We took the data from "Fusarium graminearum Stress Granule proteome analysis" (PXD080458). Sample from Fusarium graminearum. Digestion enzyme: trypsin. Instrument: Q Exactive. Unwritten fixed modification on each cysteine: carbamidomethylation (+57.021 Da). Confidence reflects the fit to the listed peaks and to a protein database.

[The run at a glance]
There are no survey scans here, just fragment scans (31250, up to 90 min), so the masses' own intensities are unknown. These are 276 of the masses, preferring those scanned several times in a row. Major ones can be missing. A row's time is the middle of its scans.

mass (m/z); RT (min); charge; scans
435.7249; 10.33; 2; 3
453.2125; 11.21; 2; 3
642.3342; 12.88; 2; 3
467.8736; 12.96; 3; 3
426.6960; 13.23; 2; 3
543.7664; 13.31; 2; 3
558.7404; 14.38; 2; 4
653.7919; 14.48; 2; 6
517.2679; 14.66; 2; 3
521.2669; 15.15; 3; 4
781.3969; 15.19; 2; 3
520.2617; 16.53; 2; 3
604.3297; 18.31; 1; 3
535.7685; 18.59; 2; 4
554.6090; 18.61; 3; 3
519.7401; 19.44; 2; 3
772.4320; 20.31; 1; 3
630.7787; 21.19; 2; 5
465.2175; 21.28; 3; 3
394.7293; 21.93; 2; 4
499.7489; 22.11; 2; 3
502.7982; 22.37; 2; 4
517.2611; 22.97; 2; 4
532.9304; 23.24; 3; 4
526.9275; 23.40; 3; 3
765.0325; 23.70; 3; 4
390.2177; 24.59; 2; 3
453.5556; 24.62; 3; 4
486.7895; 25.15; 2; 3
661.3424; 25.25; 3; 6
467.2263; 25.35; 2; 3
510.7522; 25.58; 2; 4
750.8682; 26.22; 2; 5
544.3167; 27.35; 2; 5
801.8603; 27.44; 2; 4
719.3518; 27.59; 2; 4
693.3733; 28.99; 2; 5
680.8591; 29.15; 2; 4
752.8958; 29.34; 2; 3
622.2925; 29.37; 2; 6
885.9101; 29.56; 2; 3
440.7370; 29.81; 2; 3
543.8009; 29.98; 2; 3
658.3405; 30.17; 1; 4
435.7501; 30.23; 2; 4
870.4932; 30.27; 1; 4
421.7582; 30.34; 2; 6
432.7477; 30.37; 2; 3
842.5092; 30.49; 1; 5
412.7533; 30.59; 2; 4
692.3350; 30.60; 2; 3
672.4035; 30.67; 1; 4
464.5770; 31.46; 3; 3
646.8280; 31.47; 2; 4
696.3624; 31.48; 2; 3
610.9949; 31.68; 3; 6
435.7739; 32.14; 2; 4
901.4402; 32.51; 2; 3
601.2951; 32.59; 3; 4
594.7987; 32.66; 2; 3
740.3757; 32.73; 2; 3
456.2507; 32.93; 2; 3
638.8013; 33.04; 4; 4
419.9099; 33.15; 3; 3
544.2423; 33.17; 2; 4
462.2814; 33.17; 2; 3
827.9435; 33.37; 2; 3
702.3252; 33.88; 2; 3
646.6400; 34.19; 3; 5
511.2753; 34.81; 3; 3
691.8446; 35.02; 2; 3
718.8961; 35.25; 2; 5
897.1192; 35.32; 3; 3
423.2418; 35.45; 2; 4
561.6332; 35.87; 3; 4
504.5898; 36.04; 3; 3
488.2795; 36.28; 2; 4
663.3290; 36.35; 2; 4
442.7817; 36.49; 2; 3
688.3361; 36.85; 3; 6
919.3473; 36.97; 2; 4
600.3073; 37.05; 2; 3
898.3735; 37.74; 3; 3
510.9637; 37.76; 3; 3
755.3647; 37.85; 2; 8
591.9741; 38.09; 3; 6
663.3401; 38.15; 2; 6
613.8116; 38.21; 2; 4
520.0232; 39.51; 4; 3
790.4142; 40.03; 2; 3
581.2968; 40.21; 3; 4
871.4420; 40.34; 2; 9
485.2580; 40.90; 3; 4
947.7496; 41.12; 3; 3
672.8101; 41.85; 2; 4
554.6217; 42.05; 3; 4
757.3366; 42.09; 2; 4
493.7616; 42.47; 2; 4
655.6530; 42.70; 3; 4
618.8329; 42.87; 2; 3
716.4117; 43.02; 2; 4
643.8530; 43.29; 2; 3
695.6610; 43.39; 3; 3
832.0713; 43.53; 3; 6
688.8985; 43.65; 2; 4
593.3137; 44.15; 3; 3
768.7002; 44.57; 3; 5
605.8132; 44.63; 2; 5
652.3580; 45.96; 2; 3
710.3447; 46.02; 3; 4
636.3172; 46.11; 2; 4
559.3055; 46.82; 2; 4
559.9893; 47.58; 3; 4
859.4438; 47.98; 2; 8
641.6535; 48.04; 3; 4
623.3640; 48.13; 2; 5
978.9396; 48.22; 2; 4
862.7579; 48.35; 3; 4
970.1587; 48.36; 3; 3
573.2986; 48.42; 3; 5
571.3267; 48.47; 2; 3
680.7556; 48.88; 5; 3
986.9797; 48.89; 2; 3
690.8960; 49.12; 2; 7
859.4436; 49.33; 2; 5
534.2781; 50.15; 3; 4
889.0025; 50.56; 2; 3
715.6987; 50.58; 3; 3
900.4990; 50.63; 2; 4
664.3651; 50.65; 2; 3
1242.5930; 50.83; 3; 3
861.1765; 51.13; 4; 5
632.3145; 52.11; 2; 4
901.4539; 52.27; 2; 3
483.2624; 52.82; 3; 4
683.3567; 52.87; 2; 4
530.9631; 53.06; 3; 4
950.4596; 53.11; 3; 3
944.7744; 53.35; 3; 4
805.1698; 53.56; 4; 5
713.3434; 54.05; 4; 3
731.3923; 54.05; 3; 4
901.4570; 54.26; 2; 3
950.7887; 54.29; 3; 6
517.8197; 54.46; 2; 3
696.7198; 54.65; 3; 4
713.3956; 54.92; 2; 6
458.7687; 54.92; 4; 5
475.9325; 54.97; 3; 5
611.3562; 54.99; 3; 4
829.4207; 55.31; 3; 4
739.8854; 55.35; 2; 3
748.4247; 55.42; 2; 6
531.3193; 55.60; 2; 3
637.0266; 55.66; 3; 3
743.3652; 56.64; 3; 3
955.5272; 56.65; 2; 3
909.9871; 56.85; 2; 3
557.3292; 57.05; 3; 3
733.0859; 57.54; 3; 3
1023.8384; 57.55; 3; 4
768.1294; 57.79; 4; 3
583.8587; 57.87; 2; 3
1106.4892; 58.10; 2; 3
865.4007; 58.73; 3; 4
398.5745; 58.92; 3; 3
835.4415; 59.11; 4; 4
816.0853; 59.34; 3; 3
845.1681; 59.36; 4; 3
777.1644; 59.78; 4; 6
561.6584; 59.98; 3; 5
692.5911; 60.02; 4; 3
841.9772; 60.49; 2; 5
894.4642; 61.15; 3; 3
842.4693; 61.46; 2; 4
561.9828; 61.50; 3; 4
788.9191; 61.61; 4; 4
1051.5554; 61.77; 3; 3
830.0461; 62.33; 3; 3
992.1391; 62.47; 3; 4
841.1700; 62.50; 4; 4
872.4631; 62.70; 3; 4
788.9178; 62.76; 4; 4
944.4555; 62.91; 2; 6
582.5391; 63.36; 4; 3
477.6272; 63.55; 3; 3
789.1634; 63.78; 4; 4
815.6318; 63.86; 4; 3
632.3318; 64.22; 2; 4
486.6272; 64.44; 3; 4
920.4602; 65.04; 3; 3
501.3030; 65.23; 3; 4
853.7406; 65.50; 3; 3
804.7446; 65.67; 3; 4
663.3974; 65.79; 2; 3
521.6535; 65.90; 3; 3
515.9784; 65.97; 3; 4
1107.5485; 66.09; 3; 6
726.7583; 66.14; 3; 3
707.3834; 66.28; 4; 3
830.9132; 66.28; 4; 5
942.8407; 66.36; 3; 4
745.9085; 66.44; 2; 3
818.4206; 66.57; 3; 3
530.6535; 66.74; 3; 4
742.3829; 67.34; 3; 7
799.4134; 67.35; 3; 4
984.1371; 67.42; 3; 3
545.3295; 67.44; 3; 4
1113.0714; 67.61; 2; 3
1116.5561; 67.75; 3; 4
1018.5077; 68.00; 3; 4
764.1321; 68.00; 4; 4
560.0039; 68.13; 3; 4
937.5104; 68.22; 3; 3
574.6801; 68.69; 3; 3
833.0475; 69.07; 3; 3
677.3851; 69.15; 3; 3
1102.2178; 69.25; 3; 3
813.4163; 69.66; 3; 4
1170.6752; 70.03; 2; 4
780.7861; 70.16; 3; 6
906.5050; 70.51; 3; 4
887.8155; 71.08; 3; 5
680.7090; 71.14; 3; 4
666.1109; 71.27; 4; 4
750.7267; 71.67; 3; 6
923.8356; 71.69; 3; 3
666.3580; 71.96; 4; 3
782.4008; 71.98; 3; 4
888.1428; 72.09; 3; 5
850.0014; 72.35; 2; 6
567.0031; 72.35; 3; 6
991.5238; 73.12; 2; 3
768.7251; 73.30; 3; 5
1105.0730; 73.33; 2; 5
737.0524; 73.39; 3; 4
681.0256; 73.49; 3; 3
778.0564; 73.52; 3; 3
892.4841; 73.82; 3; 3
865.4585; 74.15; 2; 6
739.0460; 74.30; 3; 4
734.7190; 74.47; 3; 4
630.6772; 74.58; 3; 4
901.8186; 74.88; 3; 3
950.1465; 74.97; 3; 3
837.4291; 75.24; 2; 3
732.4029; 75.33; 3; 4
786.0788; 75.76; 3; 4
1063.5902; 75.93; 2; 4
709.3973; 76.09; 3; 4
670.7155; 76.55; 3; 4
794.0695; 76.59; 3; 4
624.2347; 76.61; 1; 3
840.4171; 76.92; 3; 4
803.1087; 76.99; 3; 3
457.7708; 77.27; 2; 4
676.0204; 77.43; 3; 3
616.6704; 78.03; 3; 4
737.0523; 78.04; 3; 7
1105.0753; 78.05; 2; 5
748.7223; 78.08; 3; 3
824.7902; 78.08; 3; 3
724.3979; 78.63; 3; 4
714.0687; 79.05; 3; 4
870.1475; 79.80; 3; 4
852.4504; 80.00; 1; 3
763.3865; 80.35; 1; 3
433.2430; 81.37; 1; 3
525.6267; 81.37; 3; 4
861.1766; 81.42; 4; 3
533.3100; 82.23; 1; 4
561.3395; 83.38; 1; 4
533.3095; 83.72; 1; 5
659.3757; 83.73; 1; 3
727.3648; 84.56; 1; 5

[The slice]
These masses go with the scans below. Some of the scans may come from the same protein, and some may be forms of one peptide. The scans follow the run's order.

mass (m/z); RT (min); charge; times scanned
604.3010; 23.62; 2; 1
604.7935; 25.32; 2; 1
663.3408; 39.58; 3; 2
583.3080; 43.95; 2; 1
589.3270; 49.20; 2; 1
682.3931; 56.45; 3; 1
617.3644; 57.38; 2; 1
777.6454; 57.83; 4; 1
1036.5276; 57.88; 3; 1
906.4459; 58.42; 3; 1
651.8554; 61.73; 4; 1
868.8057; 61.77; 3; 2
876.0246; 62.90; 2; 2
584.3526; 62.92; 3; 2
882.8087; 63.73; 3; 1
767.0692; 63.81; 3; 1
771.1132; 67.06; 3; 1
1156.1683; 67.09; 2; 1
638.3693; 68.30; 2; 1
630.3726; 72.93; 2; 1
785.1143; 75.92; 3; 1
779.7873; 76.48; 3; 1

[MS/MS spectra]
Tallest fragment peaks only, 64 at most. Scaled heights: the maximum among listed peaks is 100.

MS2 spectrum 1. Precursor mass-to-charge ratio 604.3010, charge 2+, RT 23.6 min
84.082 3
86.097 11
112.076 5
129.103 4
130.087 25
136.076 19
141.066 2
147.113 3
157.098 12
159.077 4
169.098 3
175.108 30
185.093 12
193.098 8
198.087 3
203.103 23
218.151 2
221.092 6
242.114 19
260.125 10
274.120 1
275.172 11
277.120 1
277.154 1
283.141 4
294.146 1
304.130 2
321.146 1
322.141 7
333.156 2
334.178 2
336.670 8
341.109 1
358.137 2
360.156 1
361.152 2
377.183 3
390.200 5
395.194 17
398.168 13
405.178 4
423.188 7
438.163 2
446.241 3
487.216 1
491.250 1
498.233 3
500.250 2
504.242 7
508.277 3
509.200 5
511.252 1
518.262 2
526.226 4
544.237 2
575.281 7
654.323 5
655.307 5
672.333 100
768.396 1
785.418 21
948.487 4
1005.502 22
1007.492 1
Peptide call: TTGYLPANDGAK
Reliability: 99%
Protein: Malate dehydrogenase (FUG_LOCUS477641, A0A2H3HF96, Gibberella zeae)
Fragment annotation: 84.082 (immonium K-NH3), 86.097 (immonium L/I), 129.103 (y1-H2O), 130.087 (y1-NH3), 136.076 (immonium Y), 141.066 (internal TG-H2O), 147.113 (y1), 159.077 (internal TG), 169.098 (internal PA), 175.108 (a2), 185.093 (b2-H2O), 193.098 (internal GY-CO), 203.103 (b2), 218.151 (y2), 221.092 (internal GY), 242.114 (b3-H2O), 260.125 (b3), 275.172 (y3), 277.154 (internal YL), 283.141 (internal PAN), 304.130 (internal TGY-H2O), 322.141 (internal TGY), 334.178 (internal GYL), 336.670 (y7++), 358.137 (internal ANDG), 390.200 (y4), 395.194 (a4), 398.168 (internal PAND), 405.178 (b4-H2O), 423.188 (b4), 487.216 (y5-NH3), 504.242 (y5), 518.262 (b5-H2O), 526.226 (internal PANDGA), 575.281 (y6), 654.323 (y7-H2O), 655.307 (y7-NH3), 672.333 (y7), 768.396 (y8-NH3), 785.418 (y8), 948.487 (y9), 1005.502 (y10)

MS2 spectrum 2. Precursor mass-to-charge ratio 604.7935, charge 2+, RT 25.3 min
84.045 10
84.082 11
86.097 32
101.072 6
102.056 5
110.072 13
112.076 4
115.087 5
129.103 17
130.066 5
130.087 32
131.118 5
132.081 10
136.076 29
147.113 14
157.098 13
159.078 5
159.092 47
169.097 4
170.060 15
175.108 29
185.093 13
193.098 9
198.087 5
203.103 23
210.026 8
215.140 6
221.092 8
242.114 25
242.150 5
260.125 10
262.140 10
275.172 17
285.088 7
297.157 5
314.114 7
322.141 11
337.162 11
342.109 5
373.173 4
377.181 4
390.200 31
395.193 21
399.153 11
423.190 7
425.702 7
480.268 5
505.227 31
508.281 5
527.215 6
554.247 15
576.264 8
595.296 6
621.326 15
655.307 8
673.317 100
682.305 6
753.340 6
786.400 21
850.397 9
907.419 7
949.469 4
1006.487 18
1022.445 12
Against scan 1, this peptide measures about 0.98 Da heavier. Recurring here: scan 1's b2, b3, b4, y1, y3 and y4. Shifted by that mass, divided by the ion's charge: that scan's y5 to 505.227, y6 to 576.264, y7 to 673.317, y7++ to 337.162, y8 to 786.400.
Peptide call: TTGYLPAN[+0.9840]DGAK
Reliability: 99%
Protein: Malate dehydrogenase (FUG_LOCUS477641, A0A2H3HF96, Gibberella zeae)
Fragment annotation: 84.082 (immonium K-NH3), 86.097 (immonium L/I), 129.103 (y1-H2O), 130.087 (y1-NH3), 136.076 (immonium Y), 147.113 (y1), 159.078 (internal TG), 169.097 (internal PA), 175.108 (a2), 185.093 (b2-H2O), 193.098 (internal GY-CO), 203.103 (b2), 221.092 (internal GY), 242.114 (b3-H2O), 260.125 (b3), 275.172 (y3), 322.141 (internal TGY), 337.162 (y7++), 373.173 (y4-NH3), 390.200 (y4), 395.193 (a4), 399.153 (internal PAN[+0.9840]D), 423.190 (b4), 505.227 (y5), 527.215 (internal PAN[+0.9840]DGA), 576.264 (y6), 655.307 (y7-H2O), 673.317 (y7), 786.400 (y8), 949.469 (y9), 1006.487 (y10)

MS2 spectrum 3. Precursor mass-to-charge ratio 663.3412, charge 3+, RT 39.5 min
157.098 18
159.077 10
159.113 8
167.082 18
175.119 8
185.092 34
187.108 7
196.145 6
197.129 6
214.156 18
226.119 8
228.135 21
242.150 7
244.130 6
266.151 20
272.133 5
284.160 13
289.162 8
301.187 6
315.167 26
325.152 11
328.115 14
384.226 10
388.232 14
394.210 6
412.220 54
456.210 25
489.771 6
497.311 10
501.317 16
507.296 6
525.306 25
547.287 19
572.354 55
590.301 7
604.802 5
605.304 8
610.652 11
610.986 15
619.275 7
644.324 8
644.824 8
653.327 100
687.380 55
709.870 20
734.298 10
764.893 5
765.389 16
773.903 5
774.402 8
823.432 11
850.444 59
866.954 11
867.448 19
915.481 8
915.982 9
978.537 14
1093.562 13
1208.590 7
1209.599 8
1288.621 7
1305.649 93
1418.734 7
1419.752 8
Peptide call: ASPSVQIPDDKYDALVNR
Reliability: 99%
Protein: Malate dehydrogenase (FUG_LOCUS477641, A0A2H3HF96, Gibberella zeae)
Fragment annotation: 157.098 (internal SP-CO), 159.077 (b2), 159.113 (internal SV-CO), 167.082 (internal SP-H2O), 175.119 (y1), 185.092 (internal SP), 187.108 (internal SV), 214.156 (internal QI-CO), 228.135 (a3), 242.150 (internal QI), 244.130 (internal DK), 266.151 (internal PSV-H2O), 272.133 (y2-NH3), 284.160 (internal PSV), 289.162 (y2), 315.167 (internal SVQ), 325.152 (b4-H2O), 328.115 (internal PDD), 388.232 (y3), 412.220 (internal PSVQ), 456.210 (internal PDDK), 489.771 (y8++), 501.317 (y4), 525.306 (internal PSVQI), 547.287 (y9++), 572.354 (y5), 604.802 (y10++), 605.304 (y10++ M+1), 610.652 (y16+++), 610.986 (y16+++ M+1), 619.275 (internal PDDKY), 644.324 (y11-H2O++), 644.824 (y11-H2O++ M+1), 653.327 (y11++), 687.380 (y6), 709.870 (y12++), 734.298 (internal PDDKYD), 764.893 (y13-H2O++), 765.389 (y13-NH3++), 773.903 (y13++), 774.402 (y13++ M+1), 823.432 (y14++), 850.444 (y7), 866.954 (y15++), 867.448 (y15++ M+1), 915.481 (y16++), 915.982 (y16++ M+1), 978.537 (y8), 1093.562 (y9), 1208.590 (y10), 1209.599 (y10 M+1), 1288.621 (y11-NH3), 1305.649 (y11), 1418.734 (y12)

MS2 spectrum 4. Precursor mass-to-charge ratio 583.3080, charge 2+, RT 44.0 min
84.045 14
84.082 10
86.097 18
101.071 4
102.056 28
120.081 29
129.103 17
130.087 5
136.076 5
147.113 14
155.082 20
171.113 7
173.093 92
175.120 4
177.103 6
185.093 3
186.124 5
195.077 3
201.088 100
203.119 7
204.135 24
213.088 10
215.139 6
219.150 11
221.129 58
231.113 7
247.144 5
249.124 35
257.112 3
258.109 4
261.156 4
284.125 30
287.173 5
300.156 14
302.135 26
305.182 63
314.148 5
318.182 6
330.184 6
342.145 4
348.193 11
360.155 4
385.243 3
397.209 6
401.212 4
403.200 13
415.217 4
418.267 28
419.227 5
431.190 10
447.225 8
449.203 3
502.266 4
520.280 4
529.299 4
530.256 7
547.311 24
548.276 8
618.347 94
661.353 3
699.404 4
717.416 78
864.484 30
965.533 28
Peptide call: AETFVAEITGK
Reliability: 99%
Protein: Malate dehydrogenase (FUG_LOCUS477641, A0A2H3HF96, Gibberella zeae)
Fragment annotation: 84.045 (immonium E-H2O), 84.082 (immonium K-NH3), 86.097 (immonium L/I), 102.056 (immonium E), 120.081 (immonium F), 129.103 (y1-H2O), 130.087 (y1-NH3), 147.113 (y1), 171.113 (internal VA), 173.093 (a2), 186.124 (y2-H2O), 201.088 (b2), 204.135 (y2), 215.139 (internal IT), 219.150 (internal FV-CO), 221.129 (internal TF-CO), 231.113 (internal TF-H2O), 247.144 (internal FV), 249.124 (internal TF), 284.125 (b3-H2O), 287.173 (y3-H2O), 300.156 (internal VAE), 302.135 (b3), 305.182 (y3), 318.182 (internal FVA), 330.184 (internal TFV-H2O), 348.193 (internal TFV), 415.217 (internal AEIT), 418.267 (y4), 419.227 (internal TFVA), 431.190 (b4-H2O), 447.225 (internal FVAE), 449.203 (b4), 520.280 (a5), 529.299 (y5-H2O), 547.311 (y5), 548.276 (b5), 618.347 (y6), 699.404 (y7-H2O), 717.416 (y7), 864.484 (y8), 965.533 (y9)

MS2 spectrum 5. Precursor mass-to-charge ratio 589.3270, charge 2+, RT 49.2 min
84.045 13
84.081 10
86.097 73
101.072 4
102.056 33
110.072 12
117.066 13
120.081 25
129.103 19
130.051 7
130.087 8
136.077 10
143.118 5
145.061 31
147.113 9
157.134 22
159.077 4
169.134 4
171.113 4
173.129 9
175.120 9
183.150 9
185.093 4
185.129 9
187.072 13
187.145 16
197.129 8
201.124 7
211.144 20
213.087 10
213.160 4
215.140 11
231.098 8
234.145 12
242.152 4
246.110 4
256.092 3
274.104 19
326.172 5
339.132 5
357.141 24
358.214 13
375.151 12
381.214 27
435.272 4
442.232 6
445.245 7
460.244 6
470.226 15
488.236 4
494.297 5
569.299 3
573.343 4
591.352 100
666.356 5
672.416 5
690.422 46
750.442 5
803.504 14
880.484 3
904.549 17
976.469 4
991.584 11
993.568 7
Peptide call: SGETIVPLFSK
Reliability: 99%
Protein: Malate dehydrogenase (FUG_LOCUS477641, A0A2H3HF96, Gibberella zeae)
Fragment annotation: 84.045 (immonium E-H2O), 84.081 (immonium K-NH3), 86.097 (immonium L/I), 102.056 (immonium E), 117.066 (a2), 120.081 (immonium F), 129.103 (y1-H2O), 130.087 (y1-NH3), 145.061 (b2), 147.113 (y1), 159.077 (internal GE-CO), 169.134 (internal VP-CO), 183.150 (internal PL-CO), 187.072 (internal GE), 187.145 (internal TI-CO), 197.129 (internal VP), 211.144 (internal PL), 213.087 (internal ET-H2O), 213.160 (internal IV), 215.140 (internal TI), 231.098 (internal ET), 234.145 (y2), 246.110 (a3), 256.092 (b3-H2O), 274.104 (b3), 357.141 (b4-H2O), 358.214 (internal PLF), 375.151 (b4), 381.214 (y3), 445.245 (internal PLFS), 460.244 (a5), 470.226 (b5-H2O), 488.236 (b5), 494.297 (y4), 569.299 (b6-H2O), 573.343 (y5-H2O), 591.352 (y5), 690.422 (y6), 803.504 (y7), 904.549 (y8)

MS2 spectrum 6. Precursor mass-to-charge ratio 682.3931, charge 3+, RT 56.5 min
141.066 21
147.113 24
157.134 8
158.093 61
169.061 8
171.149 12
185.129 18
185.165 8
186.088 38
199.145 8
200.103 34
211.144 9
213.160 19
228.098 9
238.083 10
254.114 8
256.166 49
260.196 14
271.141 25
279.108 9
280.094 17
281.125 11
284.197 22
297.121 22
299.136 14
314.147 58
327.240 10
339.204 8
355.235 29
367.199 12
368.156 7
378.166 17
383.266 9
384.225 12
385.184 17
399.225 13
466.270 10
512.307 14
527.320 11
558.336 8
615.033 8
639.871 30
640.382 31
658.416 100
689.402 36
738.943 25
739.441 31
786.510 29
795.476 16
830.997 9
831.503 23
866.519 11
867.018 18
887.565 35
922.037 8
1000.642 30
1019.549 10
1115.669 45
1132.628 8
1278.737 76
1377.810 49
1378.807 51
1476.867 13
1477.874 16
Peptide call: NAQAALVVYDLTKPTSLIK
Reliability: 99%
Protein: Uncharacterized protein (FUG_LOCUS407411, A0A2H3HRG5, Gibberella zeae)
Fragment annotation: 147.113 (y1), 157.134 (internal AL-CO), 158.093 (a2), 169.061 (b2-NH3), 171.149 (internal VV-CO), 185.129 (internal AL), 185.165 (internal LV-CO), 186.088 (b2), 199.145 (internal VV), 200.103 (internal AQ), 213.160 (internal LV), 256.166 (internal AAL), 260.196 (y2), 271.141 (internal AQA), 284.197 (internal ALV), 297.121 (b3-NH3), 314.147 (b3), 355.235 (internal AALV), 368.156 (b4-NH3), 378.166 (internal VYD), 383.266 (internal ALVV), 384.225 (internal QAAL), 385.184 (b4), 399.225 (internal PTSL), 512.307 (internal PTSLI), 558.336 (y10++), 639.871 (y11++), 658.416 (y6), 689.402 (y12++), 738.943 (y13++), 739.441 (y13++ M+1), 786.510 (y7), 795.476 (y14++), 830.997 (y15++), 866.519 (y16++), 867.018 (y16++ M+1), 887.565 (y8), 922.037 (y17-NH3++), 1000.642 (y9), 1115.669 (y10), 1278.737 (y11), 1377.810 (y12), 1378.807 (y12 M+1), 1476.867 (y13), 1477.874 (y13 M+1)

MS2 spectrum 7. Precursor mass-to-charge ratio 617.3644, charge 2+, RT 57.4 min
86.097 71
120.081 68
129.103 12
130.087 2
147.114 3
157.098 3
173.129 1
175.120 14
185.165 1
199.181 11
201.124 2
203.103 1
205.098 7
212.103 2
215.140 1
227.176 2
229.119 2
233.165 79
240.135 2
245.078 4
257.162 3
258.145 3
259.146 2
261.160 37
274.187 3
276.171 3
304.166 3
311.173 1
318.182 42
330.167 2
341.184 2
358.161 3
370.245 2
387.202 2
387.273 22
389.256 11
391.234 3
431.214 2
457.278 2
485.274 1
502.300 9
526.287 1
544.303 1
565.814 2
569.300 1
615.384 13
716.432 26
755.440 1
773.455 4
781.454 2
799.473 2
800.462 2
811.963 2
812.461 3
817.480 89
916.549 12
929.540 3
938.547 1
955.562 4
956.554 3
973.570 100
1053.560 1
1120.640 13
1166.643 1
Peptide call: LFGVTTLDIVR
Reliability: 99%
Protein: Malate dehydrogenase (FUG_LOCUS477641, A0A2H3HF96, Gibberella zeae)
Fragment annotation: 86.097 (immonium L/I), 120.081 (immonium F), 129.103 (internal GV-CO), 157.098 (internal GV), 173.129 (internal VT-CO), 175.120 (y1), 201.124 (internal VT), 203.103 (internal TT), 205.098 (internal FG), 215.140 (internal TL), 229.119 (internal LD), 233.165 (a2), 240.135 (internal GVT-H2O), 257.162 (y2-NH3), 258.145 (internal GVT), 261.160 (b2), 274.187 (y2), 304.166 (internal FGV), 318.182 (b3), 330.167 (internal TLD), 370.245 (y3-NH3), 387.273 (y3), 431.214 (internal TTLD), 485.274 (y4-NH3), 502.300 (y4), 615.384 (y5), 716.432 (y6), 799.473 (y7-H2O), 817.480 (y7), 916.549 (y8), 955.562 (y9-H2O), 973.570 (y9), 1120.640 (y10)

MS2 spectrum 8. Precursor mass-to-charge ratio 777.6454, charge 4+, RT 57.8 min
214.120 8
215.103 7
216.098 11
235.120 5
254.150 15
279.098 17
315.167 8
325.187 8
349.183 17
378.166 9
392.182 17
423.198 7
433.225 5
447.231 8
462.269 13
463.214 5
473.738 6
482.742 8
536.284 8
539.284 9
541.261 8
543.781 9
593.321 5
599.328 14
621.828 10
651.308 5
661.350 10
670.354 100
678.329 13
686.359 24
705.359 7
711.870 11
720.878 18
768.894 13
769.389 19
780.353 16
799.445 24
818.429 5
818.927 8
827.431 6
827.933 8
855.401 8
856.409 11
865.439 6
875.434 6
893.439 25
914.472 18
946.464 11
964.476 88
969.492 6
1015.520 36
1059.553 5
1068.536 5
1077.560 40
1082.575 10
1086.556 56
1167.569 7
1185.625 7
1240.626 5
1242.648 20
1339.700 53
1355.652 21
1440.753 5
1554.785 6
Peptide call: TSPHIDELALYDVVNTPGVATDLSHISSR
Reliability: 99%
Protein: Malate dehydrogenase (FUG_LOCUS477641, A0A2H3HF96, Gibberella zeae)
Fragment annotation: 214.120 (internal VN), 215.103 (internal DV), 216.098 (internal NT), 235.120 (internal PH), 254.150 (internal PGV), 279.098 (internal YD), 315.167 (internal VNT), 325.187 (internal PGVA), 349.183 (y3), 378.166 (internal YDV), 392.182 (internal LYD), 423.198 (b4), 462.269 (y4), 473.738 (b9-H2O++), 482.742 (b9++), 536.284 (b5), 539.284 (b10++), 541.261 (internal PGVATD), 543.781 (y10++), 593.321 (y11++), 599.328 (y5), 621.828 (y12++), 651.308 (b6), 661.350 (y13-H2O++), 670.354 (y13++), 678.329 (b12++), 686.359 (y6), 705.359 (internal PHIDEL), 711.870 (y14-H2O++), 720.878 (y14++), 768.894 (y15-H2O++), 769.389 (y15-NH3++), 780.353 (b7), 799.445 (y7), 818.429 (y16-H2O++), 818.927 (y16-NH3++), 827.431 (y16++), 827.933 (y16++ M+1), 865.439 (a8), 875.434 (b8-H2O), 893.439 (b8), 914.472 (y8), 946.464 (b9-H2O), 964.476 (b9), 1015.520 (y9), 1059.553 (b10-H2O), 1068.536 (y10-H2O), 1077.560 (b10), 1086.556 (y10), 1185.625 (y11), 1240.626 (b11), 1242.648 (y12), 1339.700 (y13), 1355.652 (b12), 1440.753 (y14), 1554.785 (y15)

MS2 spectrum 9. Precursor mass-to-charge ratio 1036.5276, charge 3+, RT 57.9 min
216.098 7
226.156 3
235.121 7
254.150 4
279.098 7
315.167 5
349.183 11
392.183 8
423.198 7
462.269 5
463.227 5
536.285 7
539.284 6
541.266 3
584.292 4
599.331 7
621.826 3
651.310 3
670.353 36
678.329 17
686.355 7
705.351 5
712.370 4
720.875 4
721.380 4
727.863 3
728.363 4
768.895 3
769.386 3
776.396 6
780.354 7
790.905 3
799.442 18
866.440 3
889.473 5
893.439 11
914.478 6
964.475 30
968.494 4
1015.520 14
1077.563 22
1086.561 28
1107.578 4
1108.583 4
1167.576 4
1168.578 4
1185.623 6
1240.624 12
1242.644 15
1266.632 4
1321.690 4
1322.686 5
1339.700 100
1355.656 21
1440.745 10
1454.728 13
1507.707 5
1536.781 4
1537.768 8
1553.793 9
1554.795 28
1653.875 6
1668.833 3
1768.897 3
The same neutral mass as scan 8, at another charge and at about the same time. The peaks in common include that scan's y11, y12, y12++, y13, y13++, y14, y14++ and y15.
Peptide call: TSPHIDELALYDVVNTPGVATDLSHISSR
Reliability: 99%
Protein: Malate dehydrogenase (FUG_LOCUS477641, A0A2H3HF96, Gibberella zeae)
Fragment annotation: 216.098 (internal NT), 235.121 (internal PH), 254.150 (internal PGV), 279.098 (internal YD), 315.167 (internal VNT), 349.183 (y3), 392.183 (internal LYD), 423.198 (b4), 462.269 (y4), 536.285 (b5), 539.284 (b10++), 541.266 (internal PGVATD), 599.331 (y5), 621.826 (y12++), 651.310 (b6), 670.353 (y13++), 678.329 (b12++), 686.355 (y6), 712.370 (y14-NH3++), 720.875 (y14++), 721.380 (y14++ M+1), 727.863 (b13++), 728.363 (b13++ M+1), 768.895 (y15-H2O++), 769.386 (y15-NH3++), 780.354 (b7), 799.442 (y7), 893.439 (b8), 914.478 (y8), 964.475 (b9), 1015.520 (y9), 1077.563 (b10), 1086.561 (y10), 1185.623 (y11), 1240.624 (b11), 1242.644 (y12), 1321.690 (y13-H2O), 1322.686 (y13-NH3), 1339.700 (y13), 1355.656 (b12), 1440.745 (y14), 1454.728 (b13), 1536.781 (y15-H2O), 1537.768 (y15-NH3), 1553.793 (b14), 1554.795 (y15), 1653.875 (y16), 1768.897 (b16)

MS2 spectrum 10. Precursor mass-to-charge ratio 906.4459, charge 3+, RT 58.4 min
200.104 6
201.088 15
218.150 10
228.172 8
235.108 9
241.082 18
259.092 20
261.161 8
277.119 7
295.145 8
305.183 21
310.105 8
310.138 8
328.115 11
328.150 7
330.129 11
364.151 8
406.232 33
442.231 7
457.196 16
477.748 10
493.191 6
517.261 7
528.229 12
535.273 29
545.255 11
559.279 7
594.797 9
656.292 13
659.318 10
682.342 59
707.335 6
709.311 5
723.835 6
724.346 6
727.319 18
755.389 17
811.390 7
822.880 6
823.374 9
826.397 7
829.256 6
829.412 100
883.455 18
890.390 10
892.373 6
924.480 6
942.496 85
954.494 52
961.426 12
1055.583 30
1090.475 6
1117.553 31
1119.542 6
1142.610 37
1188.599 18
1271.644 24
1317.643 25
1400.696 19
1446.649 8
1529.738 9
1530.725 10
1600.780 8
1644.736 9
Peptide call: KVPTEEAQAYAEEESLLFFETSAK
Reliability: 99%
Protein: Uncharacterized protein (FUG_LOCUS407411, A0A2H3HRG5, Gibberella zeae)
Fragment annotation: 200.104 (internal AQ), 201.088 (internal EA), 218.150 (y2), 228.172 (b2), 235.108 (internal AY), 241.082 (internal EE-H2O), 259.092 (internal EE), 261.161 (internal LF), 277.119 (internal FE), 295.145 (internal FF), 305.183 (y3), 310.138 (internal PTE-H2O), 328.150 (internal PTE), 330.129 (internal EEA), 364.151 (internal YAE), 406.232 (y4), 442.231 (b8++), 457.196 (internal PTEE), 477.748 (b9++), 493.191 (internal YAEE), 517.261 (y5-H2O), 528.229 (internal PTEEA), 535.273 (y5), 559.279 (b10++), 594.797 (b11++), 656.292 (internal PTEEAQ), 659.318 (b12++), 682.342 (y6), 723.835 (b13++), 755.389 (b7), 811.390 (y7-H2O), 822.880 (b15-H2O++), 823.374 (b15-NH3++), 829.412 (y7), 883.455 (b8), 924.480 (y8-H2O), 942.496 (y8), 954.494 (b9), 1055.583 (y9), 1117.553 (b10), 1142.610 (y10), 1188.599 (b11), 1271.644 (y11), 1317.643 (b12), 1400.696 (y12), 1529.738 (y13), 1600.780 (y14), 1644.736 (b15-H2O)

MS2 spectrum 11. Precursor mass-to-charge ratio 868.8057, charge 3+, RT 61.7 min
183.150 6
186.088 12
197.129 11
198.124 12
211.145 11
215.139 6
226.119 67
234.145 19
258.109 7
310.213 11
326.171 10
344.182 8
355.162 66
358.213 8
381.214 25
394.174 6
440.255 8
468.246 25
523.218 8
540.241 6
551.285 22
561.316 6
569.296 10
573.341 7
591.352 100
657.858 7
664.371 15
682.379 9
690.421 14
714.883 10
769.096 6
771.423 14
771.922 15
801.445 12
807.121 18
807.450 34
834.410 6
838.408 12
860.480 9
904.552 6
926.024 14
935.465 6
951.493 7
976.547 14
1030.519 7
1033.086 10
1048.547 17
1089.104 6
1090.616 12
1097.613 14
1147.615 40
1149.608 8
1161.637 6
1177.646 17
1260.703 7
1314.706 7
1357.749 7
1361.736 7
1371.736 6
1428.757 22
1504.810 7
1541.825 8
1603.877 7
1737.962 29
Compared with scan 5, the neutral mass is about 1426.76 Da heavier. Shared peaks include that scan's y2, y3, y5, y6 and y8.
Peptide call: ANPQELTIPVIGGHSGETIVPLFSK
Reliability: 99%
Protein: Malate dehydrogenase (FUG_LOCUS477641, A0A2H3HF96, Gibberella zeae)
Fragment annotation: 183.150 (internal IP-CO), 186.088 (b2), 197.129 (internal PV), 198.124 (internal PQ-CO), 211.145 (internal IP), 215.139 (internal LT), 226.119 (internal PQ), 234.145 (y2), 258.109 (internal QE), 310.213 (internal IPV), 326.171 (internal ELT-H2O), 344.182 (internal ELT), 355.162 (internal PQE), 358.213 (internal PLF), 381.214 (y3), 394.174 (b4-NH3), 468.246 (internal PQEL), 523.218 (b5-NH3), 540.241 (b5), 561.316 (internal PVIGGH), 569.296 (internal PQELT), 573.341 (y5-H2O), 591.352 (y5), 657.858 (y12++), 682.379 (internal PQELTI), 690.421 (y6), 714.883 (y14++), 771.423 (y15++), 771.922 (y15++ M+1), 860.480 (y17-H2O++), 904.552 (y8), 926.024 (y18++), 976.547 (y19++), 1033.086 (y20++), 1089.104 (y21-NH3++), 1090.616 (y10), 1097.613 (y21++), 1161.637 (y22++), 1177.646 (y11), 1314.706 (y12), 1371.736 (y13), 1428.757 (y14), 1541.825 (y15), 1737.962 (y17)

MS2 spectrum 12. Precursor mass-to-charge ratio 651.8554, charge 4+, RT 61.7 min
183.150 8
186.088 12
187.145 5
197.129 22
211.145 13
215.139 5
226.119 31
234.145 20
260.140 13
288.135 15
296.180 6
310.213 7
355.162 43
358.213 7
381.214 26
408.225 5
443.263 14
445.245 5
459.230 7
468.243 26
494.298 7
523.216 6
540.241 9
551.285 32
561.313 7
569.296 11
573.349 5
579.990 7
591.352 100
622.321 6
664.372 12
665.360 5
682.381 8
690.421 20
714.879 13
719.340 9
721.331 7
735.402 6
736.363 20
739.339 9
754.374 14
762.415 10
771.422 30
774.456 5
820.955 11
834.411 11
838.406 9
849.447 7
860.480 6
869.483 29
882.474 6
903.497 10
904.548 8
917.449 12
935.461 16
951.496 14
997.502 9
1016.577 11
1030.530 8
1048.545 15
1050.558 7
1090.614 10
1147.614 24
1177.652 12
The same neutral mass as scan 11, at another charge and at about the same time. Recurring here: that scan's y3, y5, y6, y8, y10, y11, y14++ and y15++.
Peptide call: ANPQELTIPVIGGHSGETIVPLFSK
Reliability: 99%
Protein: Malate dehydrogenase (FUG_LOCUS477641, A0A2H3HF96, Gibberella zeae)
Fragment annotation: 183.150 (internal IP-CO), 186.088 (b2), 187.145 (internal LT-CO), 197.129 (internal PV), 211.145 (internal IP), 215.139 (internal LT), 226.119 (internal PQ), 234.145 (y2), 296.180 (y5++), 310.213 (internal IPV), 355.162 (internal PQE), 358.213 (internal PLF), 381.214 (y3), 445.245 (internal PLFS), 468.243 (internal PQEL), 494.298 (y4), 523.216 (b5-NH3), 540.241 (b5), 561.313 (internal PVIGGH), 569.296 (internal PQELT), 579.990 (y17+++), 591.352 (y5), 682.381 (internal PQELTI), 690.421 (y6), 714.879 (y14++), 736.363 (b7-H2O), 754.374 (b7), 762.415 (y15-H2O++), 771.422 (y15++), 820.955 (y16++), 849.447 (b8-H2O), 860.480 (y17-H2O++), 869.483 (y17++), 904.548 (y8), 1016.577 (y9-NH3), 1090.614 (y10), 1177.652 (y11)

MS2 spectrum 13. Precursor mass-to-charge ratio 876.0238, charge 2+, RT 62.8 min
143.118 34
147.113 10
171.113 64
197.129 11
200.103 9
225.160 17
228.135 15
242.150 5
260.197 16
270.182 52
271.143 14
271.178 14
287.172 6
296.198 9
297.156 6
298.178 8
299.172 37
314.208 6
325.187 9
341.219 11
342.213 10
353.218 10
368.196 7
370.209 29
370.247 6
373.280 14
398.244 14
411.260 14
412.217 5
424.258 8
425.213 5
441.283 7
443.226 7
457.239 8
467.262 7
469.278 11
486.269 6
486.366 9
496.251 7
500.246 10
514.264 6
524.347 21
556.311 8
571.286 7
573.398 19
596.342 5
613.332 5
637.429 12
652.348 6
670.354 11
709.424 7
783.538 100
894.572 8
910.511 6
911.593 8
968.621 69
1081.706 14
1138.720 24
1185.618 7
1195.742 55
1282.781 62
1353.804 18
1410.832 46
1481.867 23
Peptide call: AVVAGASGGIGQPLSLLLK
Reliability: 99%
Protein: Malate dehydrogenase (FUG_LOCUS477641, A0A2H3HF96, Gibberella zeae)
Fragment annotation: 143.118 (a2), 147.113 (y1), 171.113 (b2), 200.103 (internal AGA), 228.135 (internal VAG), 260.197 (y2), 270.182 (b3), 296.198 (internal LSL-H2O), 298.178 (internal PLS), 299.172 (internal IGQ), 314.208 (internal LSL), 341.219 (b4), 370.247 (a5), 373.280 (y3), 398.244 (b5), 411.260 (internal PLSL), 441.283 (a6), 469.278 (b6), 486.366 (y4), 524.347 (internal PLSLL), 556.311 (b7), 573.398 (y5), 613.332 (b8), 637.429 (internal PLSLLL), 652.348 (b9-H2O), 670.354 (b9), 783.538 (y7), 894.572 (y8-NH3), 911.593 (y8), 968.621 (y9), 1081.706 (y10), 1138.720 (y11), 1195.742 (y12), 1282.781 (y13), 1353.804 (y14), 1410.832 (y15), 1481.867 (y16)

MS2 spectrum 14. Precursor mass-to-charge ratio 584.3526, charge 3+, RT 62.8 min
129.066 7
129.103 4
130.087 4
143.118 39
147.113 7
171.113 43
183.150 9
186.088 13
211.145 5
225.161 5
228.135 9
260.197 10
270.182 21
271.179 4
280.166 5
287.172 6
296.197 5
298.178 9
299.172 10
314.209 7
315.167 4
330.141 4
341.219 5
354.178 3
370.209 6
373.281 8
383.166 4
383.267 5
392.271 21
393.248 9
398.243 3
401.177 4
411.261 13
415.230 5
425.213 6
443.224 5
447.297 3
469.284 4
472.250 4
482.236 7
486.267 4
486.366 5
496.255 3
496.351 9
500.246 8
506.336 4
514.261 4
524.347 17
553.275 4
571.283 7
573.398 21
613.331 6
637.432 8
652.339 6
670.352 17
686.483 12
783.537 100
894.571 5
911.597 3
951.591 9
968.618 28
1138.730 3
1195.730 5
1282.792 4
The same neutral mass as scan 13, in a different charge state and at about the same time. Shared peaks include that scan's y2, y3, y4, y5, y7, y8, y9 and y11.
Peptide call: AVVAGASGGIGQPLSLLLK
Reliability: 99%
Protein: Malate dehydrogenase (FUG_LOCUS477641, A0A2H3HF96, Gibberella zeae)
Fragment annotation: 129.066 (internal AG), 129.103 (y1-H2O), 130.087 (y1-NH3), 143.118 (a2), 147.113 (y1), 171.113 (b2), 183.150 (internal PL-CO), 186.088 (internal GQ), 211.145 (internal PL), 228.135 (internal VAG), 260.197 (y2), 270.182 (b3), 280.166 (internal PLS-H2O), 296.197 (internal LSL-H2O), 298.178 (internal PLS), 299.172 (internal IGQ), 314.209 (internal LSL), 315.167 (internal SGGI), 341.219 (b4), 373.281 (y3), 383.267 (y7-H2O++), 392.271 (y7++), 398.243 (b5), 411.261 (internal PLSL), 447.297 (y8-H2O++), 486.366 (y4), 524.347 (internal PLSLL), 573.398 (y5), 613.331 (b8), 637.432 (internal PLSLLL), 652.339 (b9-H2O), 670.352 (b9), 686.483 (y6), 783.537 (y7), 894.571 (y8-NH3), 911.597 (y8), 951.591 (y9-NH3), 968.618 (y9), 1138.730 (y11)

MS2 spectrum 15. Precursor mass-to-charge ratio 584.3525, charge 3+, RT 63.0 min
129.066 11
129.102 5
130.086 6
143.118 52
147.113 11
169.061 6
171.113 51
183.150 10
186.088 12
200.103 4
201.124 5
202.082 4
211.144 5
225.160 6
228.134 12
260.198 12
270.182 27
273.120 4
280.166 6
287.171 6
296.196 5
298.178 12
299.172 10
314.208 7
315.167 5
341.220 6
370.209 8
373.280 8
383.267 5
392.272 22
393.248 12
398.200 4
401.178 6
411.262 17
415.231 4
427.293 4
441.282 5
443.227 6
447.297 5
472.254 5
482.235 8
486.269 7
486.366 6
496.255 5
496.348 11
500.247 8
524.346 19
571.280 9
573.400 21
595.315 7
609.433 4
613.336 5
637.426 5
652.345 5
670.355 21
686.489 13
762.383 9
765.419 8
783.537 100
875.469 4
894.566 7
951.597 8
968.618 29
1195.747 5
Same precursor as scan 14 and at about the same time. Shared peaks include that scan's y2, y3, y4, y5, y6, y7, y7++ and y9.
Peptide call: AVVAGASGGIGQPLSLLLK
Reliability: 99%
Protein: Malate dehydrogenase (FUG_LOCUS477641, A0A2H3HF96, Gibberella zeae)
Fragment annotation: 129.066 (internal AG), 129.102 (y1-H2O), 130.086 (y1-NH3), 143.118 (a2), 147.113 (y1), 171.113 (b2), 183.150 (internal PL-CO), 186.088 (internal GQ), 200.103 (internal AGA), 201.124 (internal LS), 202.082 (internal SGG), 211.144 (internal PL), 228.134 (internal VAG), 260.198 (y2), 270.182 (b3), 273.120 (internal GASG), 280.166 (internal PLS-H2O), 296.196 (internal LSL-H2O), 298.178 (internal PLS), 299.172 (internal IGQ), 314.208 (internal LSL), 315.167 (internal SGGI), 341.220 (b4), 373.280 (y3), 383.267 (y7-H2O++), 392.272 (y7++), 411.262 (internal PLSL), 427.293 (internal LSLL), 447.297 (y8-H2O++), 486.366 (y4), 524.346 (internal PLSLL), 573.400 (y5), 613.336 (b8), 652.345 (b9-H2O), 670.355 (b9), 686.489 (y6), 783.537 (y7), 894.566 (y8-NH3), 951.597 (y9-NH3), 968.618 (y9), 1195.747 (y12)

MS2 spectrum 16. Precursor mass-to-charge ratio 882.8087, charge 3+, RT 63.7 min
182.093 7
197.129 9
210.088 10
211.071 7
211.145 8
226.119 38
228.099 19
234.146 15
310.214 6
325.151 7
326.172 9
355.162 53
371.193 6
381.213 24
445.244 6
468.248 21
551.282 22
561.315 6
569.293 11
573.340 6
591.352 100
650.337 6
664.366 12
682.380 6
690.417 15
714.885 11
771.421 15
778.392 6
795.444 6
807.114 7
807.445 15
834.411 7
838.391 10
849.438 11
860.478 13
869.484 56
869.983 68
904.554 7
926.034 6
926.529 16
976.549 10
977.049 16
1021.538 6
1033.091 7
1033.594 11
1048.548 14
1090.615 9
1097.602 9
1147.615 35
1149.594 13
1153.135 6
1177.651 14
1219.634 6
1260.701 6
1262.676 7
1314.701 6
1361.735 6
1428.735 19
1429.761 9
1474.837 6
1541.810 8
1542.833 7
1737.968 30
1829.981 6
Against scan 11, the neutral mass is about 42.01 Da heavier. Recurring here: scan 11's y14, y14++, y15++, y17, y18++, y19++, y20++ and y21++. Moved by the same mass: scan 11's b2 to 228.099.
Peptide call: [+42.0106]-ANPQELTIPVIGGHSGETIVPLFSK
Reliability: 75%
Protein: Malate dehydrogenase (FUG_LOCUS477641, A0A2H3HF96, Gibberella zeae), if the peptide is right
Fragment annotation: 197.129 (internal PV), 210.088 (b2-H2O), 211.071 (b2-NH3), 211.145 (internal IP), 226.119 (internal PQ), 228.099 (b2), 234.146 (y2), 310.214 (internal IPV), 325.151 (b3), 355.162 (internal PQE), 371.193 (internal QEL), 381.213 (y3), 445.244 (internal PLFS), 468.248 (internal PQEL), 561.315 (internal PVIGGH), 569.293 (internal PQELT), 573.340 (y5-H2O), 591.352 (y5), 682.380 (internal PQELTI), 690.417 (y6), 714.885 (y14++), 771.421 (y15++), 807.114 (y23+++), 807.445 (y23+++ M+1), 860.478 (y17-H2O++), 869.484 (y17++), 869.983 (y17++ M+1), 904.554 (y8), 926.034 (y18++), 976.549 (y19++), 977.049 (y19++ M+1), 1033.091 (y20++), 1033.594 (y9), 1090.615 (y10), 1097.602 (y21++), 1153.135 (y22-NH3++), 1177.651 (y11), 1314.701 (y12), 1428.735 (y14), 1737.968 (y17)

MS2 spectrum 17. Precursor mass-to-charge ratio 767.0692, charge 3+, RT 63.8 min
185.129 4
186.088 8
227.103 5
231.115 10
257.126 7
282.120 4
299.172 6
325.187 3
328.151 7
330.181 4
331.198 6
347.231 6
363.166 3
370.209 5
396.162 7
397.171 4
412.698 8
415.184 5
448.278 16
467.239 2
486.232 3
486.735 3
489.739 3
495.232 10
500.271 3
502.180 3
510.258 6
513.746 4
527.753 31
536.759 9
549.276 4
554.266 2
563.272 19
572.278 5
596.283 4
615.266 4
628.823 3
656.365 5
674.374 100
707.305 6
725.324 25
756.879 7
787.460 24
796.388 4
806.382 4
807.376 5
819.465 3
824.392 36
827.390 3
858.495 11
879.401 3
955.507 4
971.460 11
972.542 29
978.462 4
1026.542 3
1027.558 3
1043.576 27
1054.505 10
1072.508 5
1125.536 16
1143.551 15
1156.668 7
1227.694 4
Peptide call: SGHNVTEVFTAIANAIPETSLK
Reliability: 99%
Protein: Uncharacterized protein (FUG_LOCUS407411, A0A2H3HRG5, Gibberella zeae)
Fragment annotation: 185.129 (internal AI), 186.088 (internal AN), 227.103 (internal PE), 257.126 (internal ANA), 282.120 (b3), 299.172 (internal IAN), 328.151 (internal PET), 347.231 (y3), 363.166 (b7++), 370.209 (internal AIAN), 396.162 (b4), 412.698 (b8++), 415.184 (internal PETS), 448.278 (y4), 467.239 (a5), 486.232 (b9++), 486.735 (b9++ M+1), 495.232 (b5), 527.753 (b10-H2O++), 536.759 (b10++), 563.272 (b11-H2O++), 572.278 (b11++), 596.283 (b6), 628.823 (b12++), 656.365 (y6-H2O), 674.374 (y6), 707.305 (b7-H2O), 725.324 (b7), 756.879 (b15++), 787.460 (y7), 806.382 (b8-H2O), 807.376 (b8-NH3), 824.392 (b8), 858.495 (y8), 955.507 (y9-NH3), 971.460 (b9), 972.542 (y9), 1026.542 (y10-NH3), 1043.576 (y10), 1054.505 (b10-H2O), 1072.508 (b10), 1125.536 (b11-H2O), 1143.551 (b11), 1156.668 (y11), 1227.694 (y12)

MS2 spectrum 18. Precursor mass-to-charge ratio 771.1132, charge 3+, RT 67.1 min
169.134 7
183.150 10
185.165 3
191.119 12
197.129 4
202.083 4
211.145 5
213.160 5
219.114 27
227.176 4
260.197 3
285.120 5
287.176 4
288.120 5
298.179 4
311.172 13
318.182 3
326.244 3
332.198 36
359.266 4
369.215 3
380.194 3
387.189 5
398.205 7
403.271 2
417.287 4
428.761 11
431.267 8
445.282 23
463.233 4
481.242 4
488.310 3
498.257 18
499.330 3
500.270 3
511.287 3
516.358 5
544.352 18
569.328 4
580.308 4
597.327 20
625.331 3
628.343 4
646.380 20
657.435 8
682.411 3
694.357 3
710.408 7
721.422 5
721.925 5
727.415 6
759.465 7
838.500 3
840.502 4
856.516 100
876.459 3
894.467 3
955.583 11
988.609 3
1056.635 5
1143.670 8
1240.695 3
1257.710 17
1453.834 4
Peptide call: AFILVISNPVNSTVPISAEVLK
Reliability: 99%
Protein: Malate dehydrogenase (FUG_LOCUS477641, A0A2H3HF96, Gibberella zeae)
Fragment annotation: 169.134 (internal PV-CO), 183.150 (internal PI-CO), 185.165 (internal LV-CO), 191.119 (a2), 197.129 (internal PV), 202.083 (internal SN), 211.145 (internal PI), 213.160 (internal LV), 219.114 (b2), 227.176 (internal IL), 260.197 (y2), 288.120 (internal SAE), 298.179 (internal TVP), 311.172 (internal NPV), 326.244 (internal ILV), 332.198 (b3), 359.266 (y3), 369.215 (internal PISA), 387.189 (internal SAEV), 398.205 (internal SNPV), 417.287 (a4), 428.761 (y8++), 445.282 (b4), 488.310 (y4), 498.257 (internal PISAE), 516.358 (a5), 544.352 (b5), 597.327 (internal PISAEV), 646.380 (y6), 657.435 (b6), 727.415 (y14++), 759.465 (y7), 838.500 (y8-H2O), 840.502 (b8-H2O), 856.516 (y8), 955.583 (y9), 1056.635 (y10), 1143.670 (y11), 1257.710 (y12), 1453.834 (y14)

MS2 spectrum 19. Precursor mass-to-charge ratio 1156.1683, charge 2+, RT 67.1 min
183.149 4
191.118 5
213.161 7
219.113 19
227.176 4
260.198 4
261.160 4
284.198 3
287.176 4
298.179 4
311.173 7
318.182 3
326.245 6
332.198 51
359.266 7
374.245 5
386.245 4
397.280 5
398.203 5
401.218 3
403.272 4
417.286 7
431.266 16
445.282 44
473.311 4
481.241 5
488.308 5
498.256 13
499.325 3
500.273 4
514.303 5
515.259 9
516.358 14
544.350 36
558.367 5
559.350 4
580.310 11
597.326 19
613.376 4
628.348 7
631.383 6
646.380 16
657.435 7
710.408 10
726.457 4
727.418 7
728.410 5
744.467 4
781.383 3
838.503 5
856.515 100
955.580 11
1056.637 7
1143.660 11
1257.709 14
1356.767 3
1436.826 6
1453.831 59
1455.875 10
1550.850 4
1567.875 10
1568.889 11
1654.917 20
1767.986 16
The same neutral mass as scan 18, at another charge and at about the same time. Shared peaks include that scan's y4, y6, y8, y10, y11, y12, y14 and y14++.
Peptide call: AFILVISNPVNSTVPISAEVLK
Reliability: 99%
Protein: Malate dehydrogenase (FUG_LOCUS477641, A0A2H3HF96, Gibberella zeae)
Fragment annotation: 191.118 (a2), 213.161 (internal LV), 219.113 (b2), 227.176 (internal IL), 260.198 (y2), 261.160 (internal FI), 298.179 (internal TVP), 311.173 (internal NPV), 326.245 (internal ILV), 332.198 (b3), 359.266 (y3), 374.245 (internal FIL), 398.203 (internal SNPV), 417.286 (a4), 445.282 (b4), 473.311 (internal FILV), 488.308 (y4), 498.256 (internal PISAE), 516.358 (a5), 544.350 (b5), 559.350 (y5), 597.326 (internal PISAEV), 646.380 (y6), 657.435 (b6), 726.457 (b7-H2O), 727.418 (y14++), 744.467 (b7), 838.503 (y8-H2O), 856.515 (y8), 1056.637 (y10), 1143.660 (y11), 1257.709 (y12), 1356.767 (b13), 1453.831 (y14), 1550.850 (y15-NH3), 1567.875 (y15), 1568.889 (y15 M+1), 1654.917 (y16), 1767.986 (y17)

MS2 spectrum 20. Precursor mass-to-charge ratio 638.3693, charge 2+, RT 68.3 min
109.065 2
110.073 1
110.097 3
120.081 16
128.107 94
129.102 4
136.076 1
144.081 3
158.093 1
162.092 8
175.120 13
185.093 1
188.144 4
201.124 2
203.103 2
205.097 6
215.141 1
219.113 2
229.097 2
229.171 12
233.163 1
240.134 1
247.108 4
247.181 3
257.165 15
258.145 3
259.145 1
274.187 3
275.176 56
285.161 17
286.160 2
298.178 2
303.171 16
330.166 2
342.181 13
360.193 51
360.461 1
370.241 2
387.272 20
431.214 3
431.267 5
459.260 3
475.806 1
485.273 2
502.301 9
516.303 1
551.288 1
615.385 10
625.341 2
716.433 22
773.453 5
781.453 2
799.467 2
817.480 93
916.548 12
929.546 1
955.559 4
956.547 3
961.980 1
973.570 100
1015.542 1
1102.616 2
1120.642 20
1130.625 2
Compared with scan 7, this peptide measures about 42.01 Da heavier. Shared peaks include scan 7's y3, y4, y5, y6, y7, y8, y9 and y10. Moved by the same mass: that scan's b2 to 303.171, b3 to 360.193.
Peptide call: [+42.0106]-LFGVTTLDIVR
Reliability: 80%
Protein: Malate dehydrogenase (FUG_LOCUS477641, A0A2H3HF96, Gibberella zeae), if the peptide is right
Fragment annotation: 120.081 (immonium F), 128.107 (a1), 158.093 (y1-NH3), 175.120 (y1), 185.093 (internal TT-H2O), 201.124 (internal VT), 203.103 (internal TT), 205.097 (internal FG), 215.141 (internal TL), 240.134 (internal GVT-H2O), 257.165 (y2-NH3), 258.145 (internal GVT), 274.187 (y2), 275.176 (a2), 285.161 (b2-H2O), 303.171 (b2), 330.166 (internal TLD), 342.181 (b3-H2O), 360.193 (b3), 370.241 (y3-NH3), 387.272 (y3), 431.214 (internal TTLD), 431.267 (a4), 459.260 (b4), 485.273 (y4-NH3), 502.301 (y4), 615.385 (y5), 716.433 (y6), 799.467 (y7-H2O), 817.480 (y7), 916.548 (y8), 955.559 (y9-H2O), 956.547 (y9-NH3), 973.570 (y9), 1120.642 (y10)

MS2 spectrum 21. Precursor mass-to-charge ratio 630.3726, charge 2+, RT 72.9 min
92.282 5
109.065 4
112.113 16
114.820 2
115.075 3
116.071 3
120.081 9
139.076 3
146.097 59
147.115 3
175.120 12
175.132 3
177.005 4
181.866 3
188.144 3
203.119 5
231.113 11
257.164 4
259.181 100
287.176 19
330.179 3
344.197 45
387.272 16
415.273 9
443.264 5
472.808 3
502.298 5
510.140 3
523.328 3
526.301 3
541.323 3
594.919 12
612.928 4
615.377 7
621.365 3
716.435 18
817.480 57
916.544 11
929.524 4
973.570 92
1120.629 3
Relative to scan 7, the neutral mass is about 26.02 Da heavier. Shared peaks include that scan's y3, y4, y5, y6, y7, y8, y9 and y10. Shifted by that mass: that scan's b2 to 287.176, b3 to 344.197.
Peptide call: [+26.0157]-LFGVTTLDIVR
Reliability: 90%
Protein: Malate dehydrogenase (FUG_LOCUS477641, A0A2H3HF96, Gibberella zeae)
Fragment annotation: 112.113 (a1), 120.081 (immonium F), 175.120 (y1), 257.164 (y2-NH3), 259.181 (a2), 287.176 (b2), 344.197 (b3), 387.272 (y3), 415.273 (a4), 443.264 (b4), 502.298 (y4), 526.301 (b5-H2O), 615.377 (y5), 621.365 (precursor-H2O++), 716.435 (y6), 817.480 (y7), 916.544 (y8), 973.570 (y9), 1120.629 (y10)

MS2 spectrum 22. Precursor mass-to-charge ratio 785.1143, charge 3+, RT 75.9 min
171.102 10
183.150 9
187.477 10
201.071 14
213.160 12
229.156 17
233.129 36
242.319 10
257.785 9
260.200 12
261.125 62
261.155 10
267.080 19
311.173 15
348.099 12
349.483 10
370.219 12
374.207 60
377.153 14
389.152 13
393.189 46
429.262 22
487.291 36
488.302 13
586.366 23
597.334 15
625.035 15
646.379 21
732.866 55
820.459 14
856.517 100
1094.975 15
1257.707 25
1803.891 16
Peptide call: [+42.0106]-AFILVISNPVNSTVPISAEVLK
Reliability: 40%
Protein: Malate dehydrogenase (FUG_LOCUS477641, A0A2H3HF96, Gibberella zeae), if the peptide is right
Fragment annotation: 213.160 (internal LV), 233.129 (a2), 260.200 (y2), 261.125 (b2), 311.173 (internal NPV), 374.207 (b3), 487.291 (b4), 488.302 (y4), 586.366 (b5), 646.379 (y6), 856.517 (y8), 1257.707 (y12)

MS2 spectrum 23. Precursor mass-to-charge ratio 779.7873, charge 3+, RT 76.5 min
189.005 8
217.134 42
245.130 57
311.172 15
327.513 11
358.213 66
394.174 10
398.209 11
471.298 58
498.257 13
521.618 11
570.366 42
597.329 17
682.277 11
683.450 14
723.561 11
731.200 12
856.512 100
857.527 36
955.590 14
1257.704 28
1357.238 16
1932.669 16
Peptide call: [+26.0157]-AFILVISNPVNSTVPISAEVLK
Reliability: 40%
Protein: Malate dehydrogenase (FUG_LOCUS477641, A0A2H3HF96, Gibberella zeae), if the peptide is right
Fragment annotation: 217.134 (a2), 245.130 (b2), 311.172 (internal NPV), 358.213 (b3), 471.298 (b4), 498.257 (internal PISAE), 570.366 (b5), 597.329 (internal PISAEV), 683.450 (b6), 856.512 (y8), 955.590 (y9), 1257.704 (y12)

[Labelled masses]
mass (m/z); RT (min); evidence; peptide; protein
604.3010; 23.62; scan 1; TTGYLPANDGAK; Malate dehydrogenase (A0A2H3HF96)
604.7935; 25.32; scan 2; TTGYLPAN[+0.9840]DGAK; Malate dehydrogenase (A0A2H3HF96)
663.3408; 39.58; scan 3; ASPSVQIPDDKYDALVNR; Malate dehydrogenase (A0A2H3HF96)
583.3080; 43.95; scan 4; AETFVAEITGK; Malate dehydrogenase (A0A2H3HF96)
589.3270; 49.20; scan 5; SGETIVPLFSK; Malate dehydrogenase (A0A2H3HF96)
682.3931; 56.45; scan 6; NAQAALVVYDLTKPTSLIK; Uncharacterized protein (A0A2H3HRG5)
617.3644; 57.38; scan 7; LFGVTTLDIVR; Malate dehydrogenase (A0A2H3HF96)
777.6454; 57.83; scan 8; TSPHIDELALYDVVNTPGVATDLSHISSR; Malate dehydrogenase (A0A2H3HF96)
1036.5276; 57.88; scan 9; TSPHIDELALYDVVNTPGVATDLSHISSR; Malate dehydrogenase (A0A2H3HF96)
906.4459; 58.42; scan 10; KVPTEEAQAYAEEESLLFFETSAK; Uncharacterized protein (A0A2H3HRG5)
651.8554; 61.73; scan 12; ANPQELTIPVIGGHSGETIVPLFSK; Malate dehydrogenase (A0A2H3HF96)
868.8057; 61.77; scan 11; ANPQELTIPVIGGHSGETIVPLFSK; Malate dehydrogenase (A0A2H3HF96)
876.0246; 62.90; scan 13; AVVAGASGGIGQPLSLLLK; Malate dehydrogenase (A0A2H3HF96)
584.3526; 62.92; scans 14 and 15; AVVAGASGGIGQPLSLLLK; Malate dehydrogenase (A0A2H3HF96)
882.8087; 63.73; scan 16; [+42.0106]-ANPQELTIPVIGGHSGETIVPLFSK (uncertain); Malate dehydrogenase (A0A2H3HF96), if the peptide is right
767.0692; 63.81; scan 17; SGHNVTEVFTAIANAIPETSLK; Uncharacterized protein (A0A2H3HRG5)
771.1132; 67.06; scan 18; AFILVISNPVNSTVPISAEVLK; Malate dehydrogenase (A0A2H3HF96)
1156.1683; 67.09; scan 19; AFILVISNPVNSTVPISAEVLK; Malate dehydrogenase (A0A2H3HF96)
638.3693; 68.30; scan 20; [+42.0106]-LFGVTTLDIVR (uncertain); Malate dehydrogenase (A0A2H3HF96), if the peptide is right
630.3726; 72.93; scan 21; [+26.0157]-LFGVTTLDIVR; Malate dehydrogenase (A0A2H3HF96)
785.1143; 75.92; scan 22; [+42.0106]-AFILVISNPVNSTVPISAEVLK (only a guess); Malate dehydrogenase (A0A2H3HF96), if the peptide is right
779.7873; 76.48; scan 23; [+26.0157]-AFILVISNPVNSTVPISAEVLK (only a guess); Malate dehydrogenase (A0A2H3HF96), if the peptide is right

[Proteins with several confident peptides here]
- Scans 1, 2, 3, 4, 5, 7, 8, 9, 11, 12, 13, 14, 15, 18, 19 and 21: 9 peptides of Malate dehydrogenase (FUG_LOCUS477641, A0A2H3HF96, Gibberella zeae). These scans cover residues 4-51, 54-65, 113-134 and 144-208 of its 330 residues. Scans 16, 20, 22 and 23 may belong here too.
- Scans 6, 10 and 17: 3 peptides of Uncharacterized protein (FUG_LOCUS407411, A0A2H3HRG5, Gibberella zeae). These scans cover residues 85-103 and 153-198 of its 234 residues.